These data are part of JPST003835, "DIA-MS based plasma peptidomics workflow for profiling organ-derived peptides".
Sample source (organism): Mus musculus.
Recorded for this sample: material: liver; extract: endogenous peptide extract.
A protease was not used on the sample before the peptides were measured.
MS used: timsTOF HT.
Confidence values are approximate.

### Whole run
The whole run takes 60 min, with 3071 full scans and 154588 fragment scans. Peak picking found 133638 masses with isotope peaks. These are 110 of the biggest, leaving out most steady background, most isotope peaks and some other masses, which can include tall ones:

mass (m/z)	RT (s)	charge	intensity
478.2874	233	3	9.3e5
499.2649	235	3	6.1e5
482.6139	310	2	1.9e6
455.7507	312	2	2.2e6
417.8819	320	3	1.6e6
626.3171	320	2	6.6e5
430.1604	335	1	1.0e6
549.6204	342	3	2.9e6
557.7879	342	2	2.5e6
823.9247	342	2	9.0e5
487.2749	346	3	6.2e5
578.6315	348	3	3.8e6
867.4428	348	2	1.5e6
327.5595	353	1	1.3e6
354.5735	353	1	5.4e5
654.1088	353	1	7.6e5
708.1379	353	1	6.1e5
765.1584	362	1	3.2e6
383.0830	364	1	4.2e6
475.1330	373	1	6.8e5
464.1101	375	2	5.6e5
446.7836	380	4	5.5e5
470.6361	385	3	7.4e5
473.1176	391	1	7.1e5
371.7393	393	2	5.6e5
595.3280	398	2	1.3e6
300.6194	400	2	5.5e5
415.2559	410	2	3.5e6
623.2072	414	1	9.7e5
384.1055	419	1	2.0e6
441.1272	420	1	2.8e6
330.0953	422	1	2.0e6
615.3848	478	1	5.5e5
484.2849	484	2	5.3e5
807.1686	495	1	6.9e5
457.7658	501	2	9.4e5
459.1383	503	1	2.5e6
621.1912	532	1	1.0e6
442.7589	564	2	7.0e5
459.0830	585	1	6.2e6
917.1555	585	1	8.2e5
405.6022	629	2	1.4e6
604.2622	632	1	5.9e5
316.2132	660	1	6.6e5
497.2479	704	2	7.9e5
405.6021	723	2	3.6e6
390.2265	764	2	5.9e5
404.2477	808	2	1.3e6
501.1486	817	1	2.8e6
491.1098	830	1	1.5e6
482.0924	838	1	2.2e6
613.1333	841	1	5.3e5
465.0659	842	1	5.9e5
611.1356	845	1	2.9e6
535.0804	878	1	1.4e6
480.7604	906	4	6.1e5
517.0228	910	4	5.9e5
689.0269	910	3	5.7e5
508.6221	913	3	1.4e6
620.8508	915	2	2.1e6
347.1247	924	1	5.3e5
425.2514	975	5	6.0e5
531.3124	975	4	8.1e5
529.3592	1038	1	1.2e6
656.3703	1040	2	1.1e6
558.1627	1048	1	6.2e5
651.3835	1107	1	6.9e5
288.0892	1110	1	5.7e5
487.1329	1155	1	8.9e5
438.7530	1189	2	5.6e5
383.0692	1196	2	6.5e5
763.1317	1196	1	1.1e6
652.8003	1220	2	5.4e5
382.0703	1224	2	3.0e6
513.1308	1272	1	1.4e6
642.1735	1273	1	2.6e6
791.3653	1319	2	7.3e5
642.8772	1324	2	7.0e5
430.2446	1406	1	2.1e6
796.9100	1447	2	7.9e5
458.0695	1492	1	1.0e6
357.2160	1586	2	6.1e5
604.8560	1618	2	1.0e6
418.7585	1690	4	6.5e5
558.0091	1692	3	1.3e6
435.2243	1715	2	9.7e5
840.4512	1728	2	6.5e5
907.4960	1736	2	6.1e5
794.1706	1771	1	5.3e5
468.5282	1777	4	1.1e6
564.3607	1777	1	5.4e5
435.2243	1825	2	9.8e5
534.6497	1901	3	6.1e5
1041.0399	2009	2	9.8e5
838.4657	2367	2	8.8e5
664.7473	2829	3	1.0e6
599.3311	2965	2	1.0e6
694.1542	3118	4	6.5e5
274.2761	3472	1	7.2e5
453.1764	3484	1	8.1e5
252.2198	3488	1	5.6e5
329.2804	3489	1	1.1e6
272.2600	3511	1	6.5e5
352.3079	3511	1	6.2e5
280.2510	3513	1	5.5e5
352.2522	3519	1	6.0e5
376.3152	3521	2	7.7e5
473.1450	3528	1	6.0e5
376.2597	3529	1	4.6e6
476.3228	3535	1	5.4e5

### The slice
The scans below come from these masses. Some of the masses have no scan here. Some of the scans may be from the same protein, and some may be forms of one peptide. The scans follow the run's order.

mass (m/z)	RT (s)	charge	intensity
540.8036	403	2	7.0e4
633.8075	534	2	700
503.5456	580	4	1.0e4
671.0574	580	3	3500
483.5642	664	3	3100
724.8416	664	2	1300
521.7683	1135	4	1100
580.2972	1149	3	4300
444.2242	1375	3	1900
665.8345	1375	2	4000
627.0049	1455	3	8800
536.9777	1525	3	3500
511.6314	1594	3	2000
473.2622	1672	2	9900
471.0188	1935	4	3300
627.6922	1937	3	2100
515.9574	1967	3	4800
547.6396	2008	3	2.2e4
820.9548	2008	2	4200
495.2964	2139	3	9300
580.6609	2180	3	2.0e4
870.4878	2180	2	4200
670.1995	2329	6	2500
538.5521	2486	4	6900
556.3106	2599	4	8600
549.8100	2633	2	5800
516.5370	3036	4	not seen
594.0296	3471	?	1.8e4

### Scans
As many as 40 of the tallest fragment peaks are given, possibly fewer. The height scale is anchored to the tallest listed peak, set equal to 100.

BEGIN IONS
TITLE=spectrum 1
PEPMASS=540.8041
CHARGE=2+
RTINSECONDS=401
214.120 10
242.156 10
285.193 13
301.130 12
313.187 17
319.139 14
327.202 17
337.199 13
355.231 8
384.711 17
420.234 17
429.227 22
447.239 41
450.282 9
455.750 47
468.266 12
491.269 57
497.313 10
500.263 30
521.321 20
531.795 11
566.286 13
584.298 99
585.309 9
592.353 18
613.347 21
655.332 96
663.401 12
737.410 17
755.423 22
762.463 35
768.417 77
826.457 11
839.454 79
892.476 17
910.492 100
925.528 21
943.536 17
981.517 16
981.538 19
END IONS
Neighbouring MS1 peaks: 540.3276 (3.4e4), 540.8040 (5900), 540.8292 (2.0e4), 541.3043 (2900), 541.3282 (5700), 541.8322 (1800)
Annotation:
214.120 → internal-AAA
285.193 → a4
301.130 → y2-H2O
313.187 → b4
319.139 → y2
327.202 → internal-AAAL
337.199 → internal-AHK
384.711 → y6^2
420.234 → y7^2
429.227 → y3-H2O
447.239 → y3
450.282 → internal-LAHK
455.750 → y8^2
491.269 → y9^2
497.313 → b6
500.263 → internal-AHKY
531.795 → precursor-H2O^2
566.286 → y4-H2O
584.298 → y4
655.332 → y5
762.463 → b8
768.417 → y6
839.454 → y7
910.492 → y8
925.528 → b9
981.517 → y9
Interpretation: VAAALAHKYH
Estimated confidence: very strong

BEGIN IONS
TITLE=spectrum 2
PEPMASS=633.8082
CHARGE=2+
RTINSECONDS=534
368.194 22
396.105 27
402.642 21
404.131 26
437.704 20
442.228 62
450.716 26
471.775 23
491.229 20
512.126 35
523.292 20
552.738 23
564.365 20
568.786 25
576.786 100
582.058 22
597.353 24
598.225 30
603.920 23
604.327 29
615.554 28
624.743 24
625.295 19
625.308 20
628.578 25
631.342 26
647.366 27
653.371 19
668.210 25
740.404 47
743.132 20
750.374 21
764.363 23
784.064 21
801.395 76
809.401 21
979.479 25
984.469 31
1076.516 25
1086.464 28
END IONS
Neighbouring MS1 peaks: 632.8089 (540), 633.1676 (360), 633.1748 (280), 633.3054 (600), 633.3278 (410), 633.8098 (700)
Annotation:
576.786 → y11^2
625.295 → precursor-NH3^2
653.371 → y6
740.404 → y7
984.469 → y9
Interpretation: GGPADESGPRPVQ
Estimated confidence: strong

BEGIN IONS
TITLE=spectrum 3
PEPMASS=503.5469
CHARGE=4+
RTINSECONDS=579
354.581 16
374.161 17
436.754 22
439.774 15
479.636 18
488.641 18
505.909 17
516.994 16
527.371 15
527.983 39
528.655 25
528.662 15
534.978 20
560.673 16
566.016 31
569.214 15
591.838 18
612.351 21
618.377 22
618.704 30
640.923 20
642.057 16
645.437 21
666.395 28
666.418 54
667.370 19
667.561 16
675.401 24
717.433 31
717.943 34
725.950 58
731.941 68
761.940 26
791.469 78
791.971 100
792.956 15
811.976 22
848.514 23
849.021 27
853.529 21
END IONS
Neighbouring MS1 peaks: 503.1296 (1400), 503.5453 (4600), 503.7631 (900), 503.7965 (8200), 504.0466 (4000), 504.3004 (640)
Annotation:
527.983 → y15^3
645.437 → y6
717.433 → y14-NH3^2
725.950 → y14^2
791.469 → y15^2
791.971 → y15^2 iso1
853.529 → y8
Interpretation: SASAIMGNAKVKAHGKKVIT
Estimated confidence: weak

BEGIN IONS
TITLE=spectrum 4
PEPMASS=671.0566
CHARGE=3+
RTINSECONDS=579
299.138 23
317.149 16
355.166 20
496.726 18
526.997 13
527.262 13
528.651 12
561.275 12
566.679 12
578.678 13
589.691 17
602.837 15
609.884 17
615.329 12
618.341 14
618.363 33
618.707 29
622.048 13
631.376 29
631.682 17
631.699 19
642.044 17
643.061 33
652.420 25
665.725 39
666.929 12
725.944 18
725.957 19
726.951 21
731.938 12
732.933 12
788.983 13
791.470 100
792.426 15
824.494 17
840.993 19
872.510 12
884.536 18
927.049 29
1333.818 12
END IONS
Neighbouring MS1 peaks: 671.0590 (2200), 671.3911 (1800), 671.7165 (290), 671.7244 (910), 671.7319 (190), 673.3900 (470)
Annotation:
299.138 → b4-H2O
317.149 → b4
561.275 → b6
615.329 → b13^2
642.044 → y19^3
725.944 → y14^2
791.470 → y15^2
927.049 → y18^2
Interpretation: SASAIMGNAKVKAHGKKVIT
Estimated confidence: strong

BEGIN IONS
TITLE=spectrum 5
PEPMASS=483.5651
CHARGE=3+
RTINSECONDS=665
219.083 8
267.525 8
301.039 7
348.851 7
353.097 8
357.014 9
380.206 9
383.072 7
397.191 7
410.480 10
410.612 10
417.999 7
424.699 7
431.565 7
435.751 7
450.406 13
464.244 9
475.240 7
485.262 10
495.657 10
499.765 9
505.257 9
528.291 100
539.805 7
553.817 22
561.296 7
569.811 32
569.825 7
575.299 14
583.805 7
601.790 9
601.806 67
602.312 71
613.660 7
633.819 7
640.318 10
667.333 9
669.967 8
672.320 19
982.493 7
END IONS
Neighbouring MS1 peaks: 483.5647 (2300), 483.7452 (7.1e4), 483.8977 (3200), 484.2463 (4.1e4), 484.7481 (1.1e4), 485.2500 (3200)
Annotation:
219.083 → a2
424.699 → b7^2
435.751 → y8^2
528.291 → y10^2
569.811 → y11-CH4SO^2
601.806 → y11^2
602.312 → y11^2 iso1
667.333 → y12^2
Interpretation: DMM[+15.9949]GQLRAPSNGR
Estimated confidence: strong

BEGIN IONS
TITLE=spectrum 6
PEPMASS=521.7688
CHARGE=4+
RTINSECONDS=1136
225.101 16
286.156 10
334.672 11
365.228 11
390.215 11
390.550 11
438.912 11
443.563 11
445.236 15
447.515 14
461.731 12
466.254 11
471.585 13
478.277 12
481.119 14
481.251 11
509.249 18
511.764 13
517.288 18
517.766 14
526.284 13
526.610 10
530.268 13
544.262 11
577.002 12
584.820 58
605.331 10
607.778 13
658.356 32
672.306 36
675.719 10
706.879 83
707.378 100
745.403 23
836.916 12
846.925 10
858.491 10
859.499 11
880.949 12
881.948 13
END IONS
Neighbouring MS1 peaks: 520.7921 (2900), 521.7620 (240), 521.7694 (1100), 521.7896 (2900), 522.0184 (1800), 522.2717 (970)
Annotation:
225.101 → b2
390.215 → y9^3
390.550 → y9^3 iso1
471.585 → y11^3
481.251 → a5
509.249 → b5
584.820 → y9^2
658.356 → y10^2
672.306 → b6
706.879 → y11^2
707.378 → y11^2 iso1
836.916 → y13-NH3^2
880.949 → y14^2
Interpretation: SHVANYPFHERPPTYLR
Estimated confidence: strong

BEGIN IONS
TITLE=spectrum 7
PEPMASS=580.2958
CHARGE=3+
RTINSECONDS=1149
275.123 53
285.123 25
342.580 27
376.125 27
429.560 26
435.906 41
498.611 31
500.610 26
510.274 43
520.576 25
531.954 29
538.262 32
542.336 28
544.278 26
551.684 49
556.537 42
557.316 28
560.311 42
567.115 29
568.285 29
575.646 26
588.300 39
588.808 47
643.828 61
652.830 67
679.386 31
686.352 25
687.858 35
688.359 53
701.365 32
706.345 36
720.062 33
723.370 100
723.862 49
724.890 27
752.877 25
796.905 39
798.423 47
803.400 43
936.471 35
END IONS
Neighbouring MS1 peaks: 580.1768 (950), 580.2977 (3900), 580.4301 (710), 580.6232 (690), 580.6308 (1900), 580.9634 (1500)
Annotation:
275.123 → b2
544.278 → b10-NH3^2
588.300 → b11^2
643.828 → b12-NH3^2
687.858 → b13^2
688.359 → b6
706.345 → y7
723.370 → b14^2
723.862 → y14-H2O^2
796.905 → b15^2
803.400 → y8
936.471 → b8
Interpretation: HHLGKDFTPAAQAAFQ
Estimated confidence: very strong

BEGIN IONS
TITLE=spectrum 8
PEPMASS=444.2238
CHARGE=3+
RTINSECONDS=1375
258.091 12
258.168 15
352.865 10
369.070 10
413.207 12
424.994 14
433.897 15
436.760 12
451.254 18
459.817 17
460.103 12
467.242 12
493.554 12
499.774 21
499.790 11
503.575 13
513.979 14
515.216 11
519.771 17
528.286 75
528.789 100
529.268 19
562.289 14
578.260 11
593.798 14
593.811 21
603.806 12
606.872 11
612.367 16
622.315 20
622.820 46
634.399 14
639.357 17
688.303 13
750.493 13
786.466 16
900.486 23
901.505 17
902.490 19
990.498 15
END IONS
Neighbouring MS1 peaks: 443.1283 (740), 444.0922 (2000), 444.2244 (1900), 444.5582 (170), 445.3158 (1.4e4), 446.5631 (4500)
Annotation:
258.091 → b3-H2O
451.254 → y7^2
499.774 → y8^2
519.771 → y9-NH3^2
528.286 → y9^2
593.811 → y10^2
622.315 → y11^2
786.466 → y6
901.505 → y7
Interpretation: SGMGPDYRVLVH
Estimated confidence: very strong

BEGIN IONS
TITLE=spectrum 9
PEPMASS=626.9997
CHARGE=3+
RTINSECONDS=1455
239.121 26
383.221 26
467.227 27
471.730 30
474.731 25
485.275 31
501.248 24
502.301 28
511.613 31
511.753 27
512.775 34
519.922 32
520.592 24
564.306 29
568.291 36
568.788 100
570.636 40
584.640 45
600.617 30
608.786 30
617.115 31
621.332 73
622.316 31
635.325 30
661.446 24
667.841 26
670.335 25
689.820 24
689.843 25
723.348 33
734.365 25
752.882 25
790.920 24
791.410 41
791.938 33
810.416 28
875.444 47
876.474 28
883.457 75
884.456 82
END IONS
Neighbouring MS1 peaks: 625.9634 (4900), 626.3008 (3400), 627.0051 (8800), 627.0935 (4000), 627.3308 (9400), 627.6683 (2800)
Annotation:
485.275 → y5-NH3
501.248 → internal-QMQL
502.301 → y5
568.291 → b10^2
621.332 → precursor-NH3^3
790.920 → y14^2
810.416 → b15^2
876.474 → b8
883.457 → y16^2
Interpretation: IGQQLAHQMQLEGGKQL
Estimated confidence: strong

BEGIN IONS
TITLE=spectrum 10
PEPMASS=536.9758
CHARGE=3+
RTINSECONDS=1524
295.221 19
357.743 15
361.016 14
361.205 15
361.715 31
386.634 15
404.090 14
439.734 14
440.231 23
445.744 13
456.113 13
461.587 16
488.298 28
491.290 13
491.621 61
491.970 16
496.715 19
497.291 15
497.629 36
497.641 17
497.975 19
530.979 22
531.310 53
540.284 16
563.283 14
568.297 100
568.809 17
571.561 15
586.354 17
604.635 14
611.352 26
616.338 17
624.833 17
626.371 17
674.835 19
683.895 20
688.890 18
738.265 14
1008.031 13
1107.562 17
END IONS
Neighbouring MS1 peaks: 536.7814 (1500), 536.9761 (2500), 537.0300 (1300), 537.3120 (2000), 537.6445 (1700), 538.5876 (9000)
Annotation:
439.734 → b7^2
530.979 → precursor-H2O^3
531.310 → precursor-NH3^3
568.297 → b10^2
586.354 → b5
616.338 → b11-NH3^2
624.833 → b11^2
688.890 → b12^2
Interpretation: RPFKGYEGSLIKLT
Estimated confidence: strong

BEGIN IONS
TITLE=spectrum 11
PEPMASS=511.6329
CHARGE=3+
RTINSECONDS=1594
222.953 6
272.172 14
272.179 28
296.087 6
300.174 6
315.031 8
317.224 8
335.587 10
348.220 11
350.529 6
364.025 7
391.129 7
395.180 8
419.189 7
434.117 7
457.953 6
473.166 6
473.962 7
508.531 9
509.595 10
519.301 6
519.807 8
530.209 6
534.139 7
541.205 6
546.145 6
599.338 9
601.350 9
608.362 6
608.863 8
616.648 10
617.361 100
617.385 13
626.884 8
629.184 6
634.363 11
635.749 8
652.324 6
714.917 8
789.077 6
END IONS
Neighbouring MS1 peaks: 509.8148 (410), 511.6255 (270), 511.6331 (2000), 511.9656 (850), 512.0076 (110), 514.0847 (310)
Annotation:
272.179 → a2
300.174 → b2
317.224 → y3
519.301 → y10^2
601.350 → internal-PVGPHI
617.361 → y12^2
Interpretation: WLPVGPHIMGKAVK
Estimated confidence: weak

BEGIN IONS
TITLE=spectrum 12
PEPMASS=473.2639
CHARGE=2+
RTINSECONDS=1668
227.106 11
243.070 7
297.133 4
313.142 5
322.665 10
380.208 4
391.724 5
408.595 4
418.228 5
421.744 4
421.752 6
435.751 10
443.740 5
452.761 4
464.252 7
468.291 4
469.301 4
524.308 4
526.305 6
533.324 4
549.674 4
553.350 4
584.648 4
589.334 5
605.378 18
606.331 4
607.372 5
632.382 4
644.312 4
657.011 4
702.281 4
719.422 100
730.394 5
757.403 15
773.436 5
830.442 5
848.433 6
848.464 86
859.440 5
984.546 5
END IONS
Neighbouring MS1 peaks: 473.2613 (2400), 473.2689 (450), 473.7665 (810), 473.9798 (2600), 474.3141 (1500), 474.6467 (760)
Annotation:
227.106 → b2
322.665 → b5^2
435.751 → b7^2
464.252 → precursor-H2O^2
605.378 → y5
644.312 → b5
719.422 → y6
757.403 → b6
830.442 → y7-H2O
848.464 → y7
Interpretation: PENFRLLG
Estimated confidence: very strong

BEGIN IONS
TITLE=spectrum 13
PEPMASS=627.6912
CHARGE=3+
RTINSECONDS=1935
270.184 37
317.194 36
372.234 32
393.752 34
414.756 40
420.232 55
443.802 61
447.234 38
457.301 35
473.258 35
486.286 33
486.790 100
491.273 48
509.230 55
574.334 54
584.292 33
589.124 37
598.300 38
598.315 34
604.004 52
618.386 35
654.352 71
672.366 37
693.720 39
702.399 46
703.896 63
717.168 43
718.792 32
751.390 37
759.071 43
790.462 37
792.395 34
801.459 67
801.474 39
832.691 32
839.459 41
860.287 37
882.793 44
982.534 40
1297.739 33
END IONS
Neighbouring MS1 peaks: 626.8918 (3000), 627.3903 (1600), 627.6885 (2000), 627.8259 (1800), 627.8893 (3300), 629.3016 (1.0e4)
Compared with scan 1, this peptide measures about 800.46 Da heavier. The peaks in common include that scan's y3, y4, y7 and y7^2.
Annotation:
420.232 → y7^2
447.234 → y3
486.286 → b10^2
574.334 → b5
584.292 → y4
604.004 → y17^3
703.896 → y14^2
751.390 → y6-NH3
801.459 → b8
839.459 → y7
Interpretation: AFQKVVAGVAAALAHKYH
Estimated confidence: strong

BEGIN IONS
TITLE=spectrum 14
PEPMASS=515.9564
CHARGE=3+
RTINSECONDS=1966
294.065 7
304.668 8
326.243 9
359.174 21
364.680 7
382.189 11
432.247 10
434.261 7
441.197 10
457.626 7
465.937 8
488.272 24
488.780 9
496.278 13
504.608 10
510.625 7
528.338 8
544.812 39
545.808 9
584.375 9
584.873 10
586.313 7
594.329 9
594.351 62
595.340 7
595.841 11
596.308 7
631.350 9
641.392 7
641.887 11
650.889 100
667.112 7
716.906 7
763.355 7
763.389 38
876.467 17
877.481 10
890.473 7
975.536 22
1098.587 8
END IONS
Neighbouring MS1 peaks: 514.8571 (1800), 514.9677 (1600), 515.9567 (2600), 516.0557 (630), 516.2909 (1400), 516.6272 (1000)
Annotation:
326.243 → internal-IVI
359.174 → b3
432.247 → y4
434.261 → y12^3
488.272 → y9^2
544.812 → y10^2
594.351 → y11^2
641.887 → y12-H2O^2
650.889 → y12^2
763.389 → y7
876.467 → y8
975.536 → y9
Interpretation: NMIVIVLGHHLGKD
Estimated confidence: very strong

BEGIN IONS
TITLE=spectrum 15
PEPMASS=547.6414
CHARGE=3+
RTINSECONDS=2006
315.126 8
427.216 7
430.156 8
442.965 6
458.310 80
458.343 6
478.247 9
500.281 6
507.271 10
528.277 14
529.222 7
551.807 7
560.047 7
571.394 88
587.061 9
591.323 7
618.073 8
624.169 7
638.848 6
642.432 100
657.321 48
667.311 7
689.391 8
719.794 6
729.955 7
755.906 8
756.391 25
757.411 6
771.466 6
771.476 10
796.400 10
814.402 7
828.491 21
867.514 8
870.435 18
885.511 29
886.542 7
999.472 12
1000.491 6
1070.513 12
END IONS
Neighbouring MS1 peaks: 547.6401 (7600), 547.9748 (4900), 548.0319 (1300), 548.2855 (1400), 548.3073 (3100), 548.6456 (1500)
Annotation:
430.156 → internal-NADE
458.310 → y4
500.281 → a5
528.277 → b5
571.394 → y5
642.432 → y6
657.321 → b6
756.391 → b7
771.476 → y7
828.491 → y8
867.514 → y9-H2O
870.435 → b9
885.511 → y9
999.472 → b10
1070.513 → b11
Interpretation: KVNADEVGGEALGRLL
Estimated confidence: very strong

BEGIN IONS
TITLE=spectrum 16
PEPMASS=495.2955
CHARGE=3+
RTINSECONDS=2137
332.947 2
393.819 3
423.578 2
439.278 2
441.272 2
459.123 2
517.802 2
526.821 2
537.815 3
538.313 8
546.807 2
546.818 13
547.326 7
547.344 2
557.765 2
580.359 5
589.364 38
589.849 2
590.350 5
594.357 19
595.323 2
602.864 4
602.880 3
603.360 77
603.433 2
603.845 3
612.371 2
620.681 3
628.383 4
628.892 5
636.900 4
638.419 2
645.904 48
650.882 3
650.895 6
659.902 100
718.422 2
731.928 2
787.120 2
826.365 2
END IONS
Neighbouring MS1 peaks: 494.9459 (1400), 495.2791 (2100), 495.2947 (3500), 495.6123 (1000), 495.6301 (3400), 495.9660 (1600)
Annotation:
441.272 → b7^2
537.815 → b10-H2O^2
538.313 → b10-NH3^2
546.818 → b10^2
594.357 → b11-H2O^2
595.323 → b5-NH3
603.360 → y6
628.383 → y11^2
650.895 → b12-H2O^2
659.902 → b12^2
Interpretation: EVQRVLRPGGLLF
Estimated confidence: strong

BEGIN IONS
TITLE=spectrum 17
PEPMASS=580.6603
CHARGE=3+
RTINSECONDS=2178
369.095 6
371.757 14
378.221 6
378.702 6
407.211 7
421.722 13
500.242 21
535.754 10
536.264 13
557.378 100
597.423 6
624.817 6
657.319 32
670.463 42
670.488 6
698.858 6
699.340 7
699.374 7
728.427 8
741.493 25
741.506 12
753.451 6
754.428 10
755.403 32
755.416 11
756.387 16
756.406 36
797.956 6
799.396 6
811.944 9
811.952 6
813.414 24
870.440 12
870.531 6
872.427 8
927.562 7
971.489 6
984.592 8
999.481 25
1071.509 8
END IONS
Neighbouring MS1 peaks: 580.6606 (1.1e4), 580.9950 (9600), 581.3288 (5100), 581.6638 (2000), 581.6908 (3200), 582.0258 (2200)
Compared with scan 15, this peptide measures about 99.06 Da heavier. Shared peaks include scan 15's b6, b7, b9 and b10. Moved by the same mass: that scan's y4 to 557.378 (y5 here), y5 to 670.463 (y6 here), y6 to 741.493 (y7 here), y7 to 870.531 (y8 here), y8 to 927.562 (y9 here).
Annotation:
378.702 → b7^2
407.211 → b8^2
500.242 → b10^2
535.754 → b11^2
557.378 → y5
657.319 → b6
670.463 → y6
698.858 → b14^2
741.493 → y7
755.403 → b15^2
756.387 → b7
811.944 → b16^2
813.414 → b8
870.440 → b9
870.531 → y8
927.562 → y9
984.592 → y10
999.481 → b10
Interpretation: KVNADEVGGEALGRLLV
Estimated confidence: very strong

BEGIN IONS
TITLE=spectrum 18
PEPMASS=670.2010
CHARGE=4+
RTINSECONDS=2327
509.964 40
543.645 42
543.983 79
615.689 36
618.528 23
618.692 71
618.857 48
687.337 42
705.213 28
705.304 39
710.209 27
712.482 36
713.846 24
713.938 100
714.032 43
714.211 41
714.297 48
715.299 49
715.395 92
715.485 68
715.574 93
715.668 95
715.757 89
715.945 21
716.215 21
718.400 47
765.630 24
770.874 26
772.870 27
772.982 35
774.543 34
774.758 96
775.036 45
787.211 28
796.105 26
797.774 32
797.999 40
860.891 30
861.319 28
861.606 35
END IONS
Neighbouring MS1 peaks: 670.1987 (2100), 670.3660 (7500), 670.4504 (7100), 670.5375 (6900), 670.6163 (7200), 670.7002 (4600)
Annotation: nothing assigned
Interpretation: not identified

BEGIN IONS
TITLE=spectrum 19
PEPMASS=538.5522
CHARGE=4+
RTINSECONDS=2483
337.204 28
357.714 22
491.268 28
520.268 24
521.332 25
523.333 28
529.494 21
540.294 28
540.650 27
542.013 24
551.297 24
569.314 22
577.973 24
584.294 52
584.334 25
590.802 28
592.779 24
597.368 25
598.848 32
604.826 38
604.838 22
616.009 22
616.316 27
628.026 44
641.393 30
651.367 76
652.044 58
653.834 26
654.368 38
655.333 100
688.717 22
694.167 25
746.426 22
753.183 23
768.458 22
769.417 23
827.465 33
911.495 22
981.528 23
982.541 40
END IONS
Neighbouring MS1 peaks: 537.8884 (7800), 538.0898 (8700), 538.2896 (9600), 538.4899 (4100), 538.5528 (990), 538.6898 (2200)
Relative to scan 1, the neutral mass is about 1070.59 Da heavier. The peaks in common include scan 1's y4, y5, y9 and y9^2.
Annotation:
491.268 → y9^2
569.314 → y11^2
584.294 → y4
604.826 → y12^2
651.367 → y19^3
654.368 → y13^2
655.333 → y5
981.528 → y9
Interpretation: AQAAFQKVVAGVAAALAHKYH
Estimated confidence: strong

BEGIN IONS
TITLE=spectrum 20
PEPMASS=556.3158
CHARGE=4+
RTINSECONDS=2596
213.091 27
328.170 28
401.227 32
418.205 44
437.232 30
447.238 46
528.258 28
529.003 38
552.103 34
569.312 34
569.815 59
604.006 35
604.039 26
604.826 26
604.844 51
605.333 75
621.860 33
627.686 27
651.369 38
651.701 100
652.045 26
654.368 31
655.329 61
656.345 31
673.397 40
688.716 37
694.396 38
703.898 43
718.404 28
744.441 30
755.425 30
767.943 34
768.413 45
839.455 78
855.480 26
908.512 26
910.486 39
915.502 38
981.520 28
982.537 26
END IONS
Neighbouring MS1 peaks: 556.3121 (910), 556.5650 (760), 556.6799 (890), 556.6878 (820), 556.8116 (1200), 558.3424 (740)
Relative to scan 19, the neutral mass is about 71.05 Da heavier. Shared peaks include that scan's y5, y9, y11^2, y12^2, y13^2 and y19^3.
Annotation:
328.170 → y5^2
418.205 → internal-QAAF
447.238 → y3
569.312 → y11^2
604.006 → y17^3
604.826 → y12^2
627.686 → y18^3
651.369 → y19^3
654.368 → y13^2
655.329 → y5
703.898 → y14^2
767.943 → y15^2
768.413 → y6
839.455 → y7
910.486 → y8
915.502 → b9
981.520 → y9
Interpretation: AAQAAFQKVVAGVAAALAHKYH
Estimated confidence: very strong

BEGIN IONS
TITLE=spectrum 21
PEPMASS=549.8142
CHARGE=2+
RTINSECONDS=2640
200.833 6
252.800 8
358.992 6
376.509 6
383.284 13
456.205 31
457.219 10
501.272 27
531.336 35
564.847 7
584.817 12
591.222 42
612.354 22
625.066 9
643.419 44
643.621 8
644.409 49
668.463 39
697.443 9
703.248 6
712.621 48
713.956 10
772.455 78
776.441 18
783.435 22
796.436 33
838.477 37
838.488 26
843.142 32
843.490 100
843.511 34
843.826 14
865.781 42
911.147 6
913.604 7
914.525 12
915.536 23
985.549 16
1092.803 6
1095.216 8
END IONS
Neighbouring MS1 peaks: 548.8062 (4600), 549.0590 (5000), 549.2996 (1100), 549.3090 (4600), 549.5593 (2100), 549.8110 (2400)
Annotation:
456.205 → b5
643.419 → y5
772.455 → y6
838.477 → b8
843.490 → y7
914.525 → y8
985.549 → y9
Interpretation: [+42.0106]-AAAAELRLLE
Estimated confidence: very strong

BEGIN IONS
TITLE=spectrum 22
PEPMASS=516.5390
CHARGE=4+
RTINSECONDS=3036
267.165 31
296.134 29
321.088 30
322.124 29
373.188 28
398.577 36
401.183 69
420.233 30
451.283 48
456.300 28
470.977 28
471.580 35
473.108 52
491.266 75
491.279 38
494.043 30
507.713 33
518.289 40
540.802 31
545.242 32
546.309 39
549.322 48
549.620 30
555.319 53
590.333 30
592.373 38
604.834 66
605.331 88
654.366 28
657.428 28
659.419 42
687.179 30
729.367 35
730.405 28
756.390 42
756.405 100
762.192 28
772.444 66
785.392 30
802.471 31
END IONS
Compared with scan 19, the neutral mass is about 88.05 Da lighter. The peaks in common include that scan's y9^2, y12^2 and y13^2.
Annotation:
373.188 → a4
401.183 → b4
420.233 → y7^2
491.266 → y9^2
540.802 → y10^2
604.834 → y12^2
605.331 → y12^2 iso1
654.366 → y13^2
756.405 → b7
Interpretation: [-17.0265]-QAAFQKVVAGVAAALAHKYH
Estimated confidence: strong

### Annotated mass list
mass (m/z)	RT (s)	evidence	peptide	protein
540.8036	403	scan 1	VAAALAHKYH	Hbb-bs
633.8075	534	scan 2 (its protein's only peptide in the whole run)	GGPADESGPRPVQ	Mcrip2 (rests on one peptide)
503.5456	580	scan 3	SASAIMGNAKVKAHGKKVIT (uncertain)	Hbb-bs, if the peptide is right
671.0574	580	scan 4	SASAIMGNAKVKAHGKKVIT	Hbb-bs
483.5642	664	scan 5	DMM[+15.9949]GQLRAPSNGR	Ttc36
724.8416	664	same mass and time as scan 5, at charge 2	DMM[+15.9949]GQLRAPSNGR	Ttc36
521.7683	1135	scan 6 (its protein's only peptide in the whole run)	SHVANYPFHERPPTYLR	Lmf2 (rests on one peptide)
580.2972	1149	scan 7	HHLGKDFTPAAQAAFQ	Hbb-bs (or a close relative)
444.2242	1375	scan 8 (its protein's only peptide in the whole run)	SGMGPDYRVLVH	Psma2 (rests on one peptide)
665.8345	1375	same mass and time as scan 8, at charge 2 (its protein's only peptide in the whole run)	SGMGPDYRVLVH	Psma2 (rests on one peptide)
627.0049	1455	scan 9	IGQQLAHQMQLEGGKQL	Slx9
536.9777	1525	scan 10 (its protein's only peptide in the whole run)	RPFKGYEGSLIKLT	Rbpms (or a close relative) (rests on one peptide)
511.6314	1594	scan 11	WLPVGPHIMGKAVK (uncertain)	Tmt1b, if the peptide is right
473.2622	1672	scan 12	PENFRLLG	Hbb-bs (or a close relative)
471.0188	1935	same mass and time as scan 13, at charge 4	AFQKVVAGVAAALAHKYH	Hbb-bs
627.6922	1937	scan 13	AFQKVVAGVAAALAHKYH	Hbb-bs
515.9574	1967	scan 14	NMIVIVLGHHLGKD	Hbb-bs
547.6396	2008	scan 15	KVNADEVGGEALGRLL	Hbb-bs
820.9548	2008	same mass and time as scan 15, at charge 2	KVNADEVGGEALGRLL	Hbb-bs
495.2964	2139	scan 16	EVQRVLRPGGLLF	Tmt1b
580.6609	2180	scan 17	KVNADEVGGEALGRLLV	Hbb-bs
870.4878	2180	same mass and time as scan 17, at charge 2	KVNADEVGGEALGRLLV	Hbb-bs
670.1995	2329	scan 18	unlabelled	-
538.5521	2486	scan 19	AQAAFQKVVAGVAAALAHKYH	Hbb-bs
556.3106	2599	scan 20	AAQAAFQKVVAGVAAALAHKYH	Hbb-bs
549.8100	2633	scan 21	[+42.0106]-AAAAELRLLE	Eef1e1
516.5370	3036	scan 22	[-17.0265]-QAAFQKVVAGVAAALAHKYH	Hbb-bs
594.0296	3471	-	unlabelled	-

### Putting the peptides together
- Scans 1, 4, 7, 12, 13, 14, 15, 17, 19, 20 and 22: 11 peptides of Beta-globin (Hbb-bs, A8DUK4). These scans cover residues 18-34, 51-70 and 101-147 of its 147 residues. 2 of the peptides could also come from a close relative. Scan 3 may belong here too.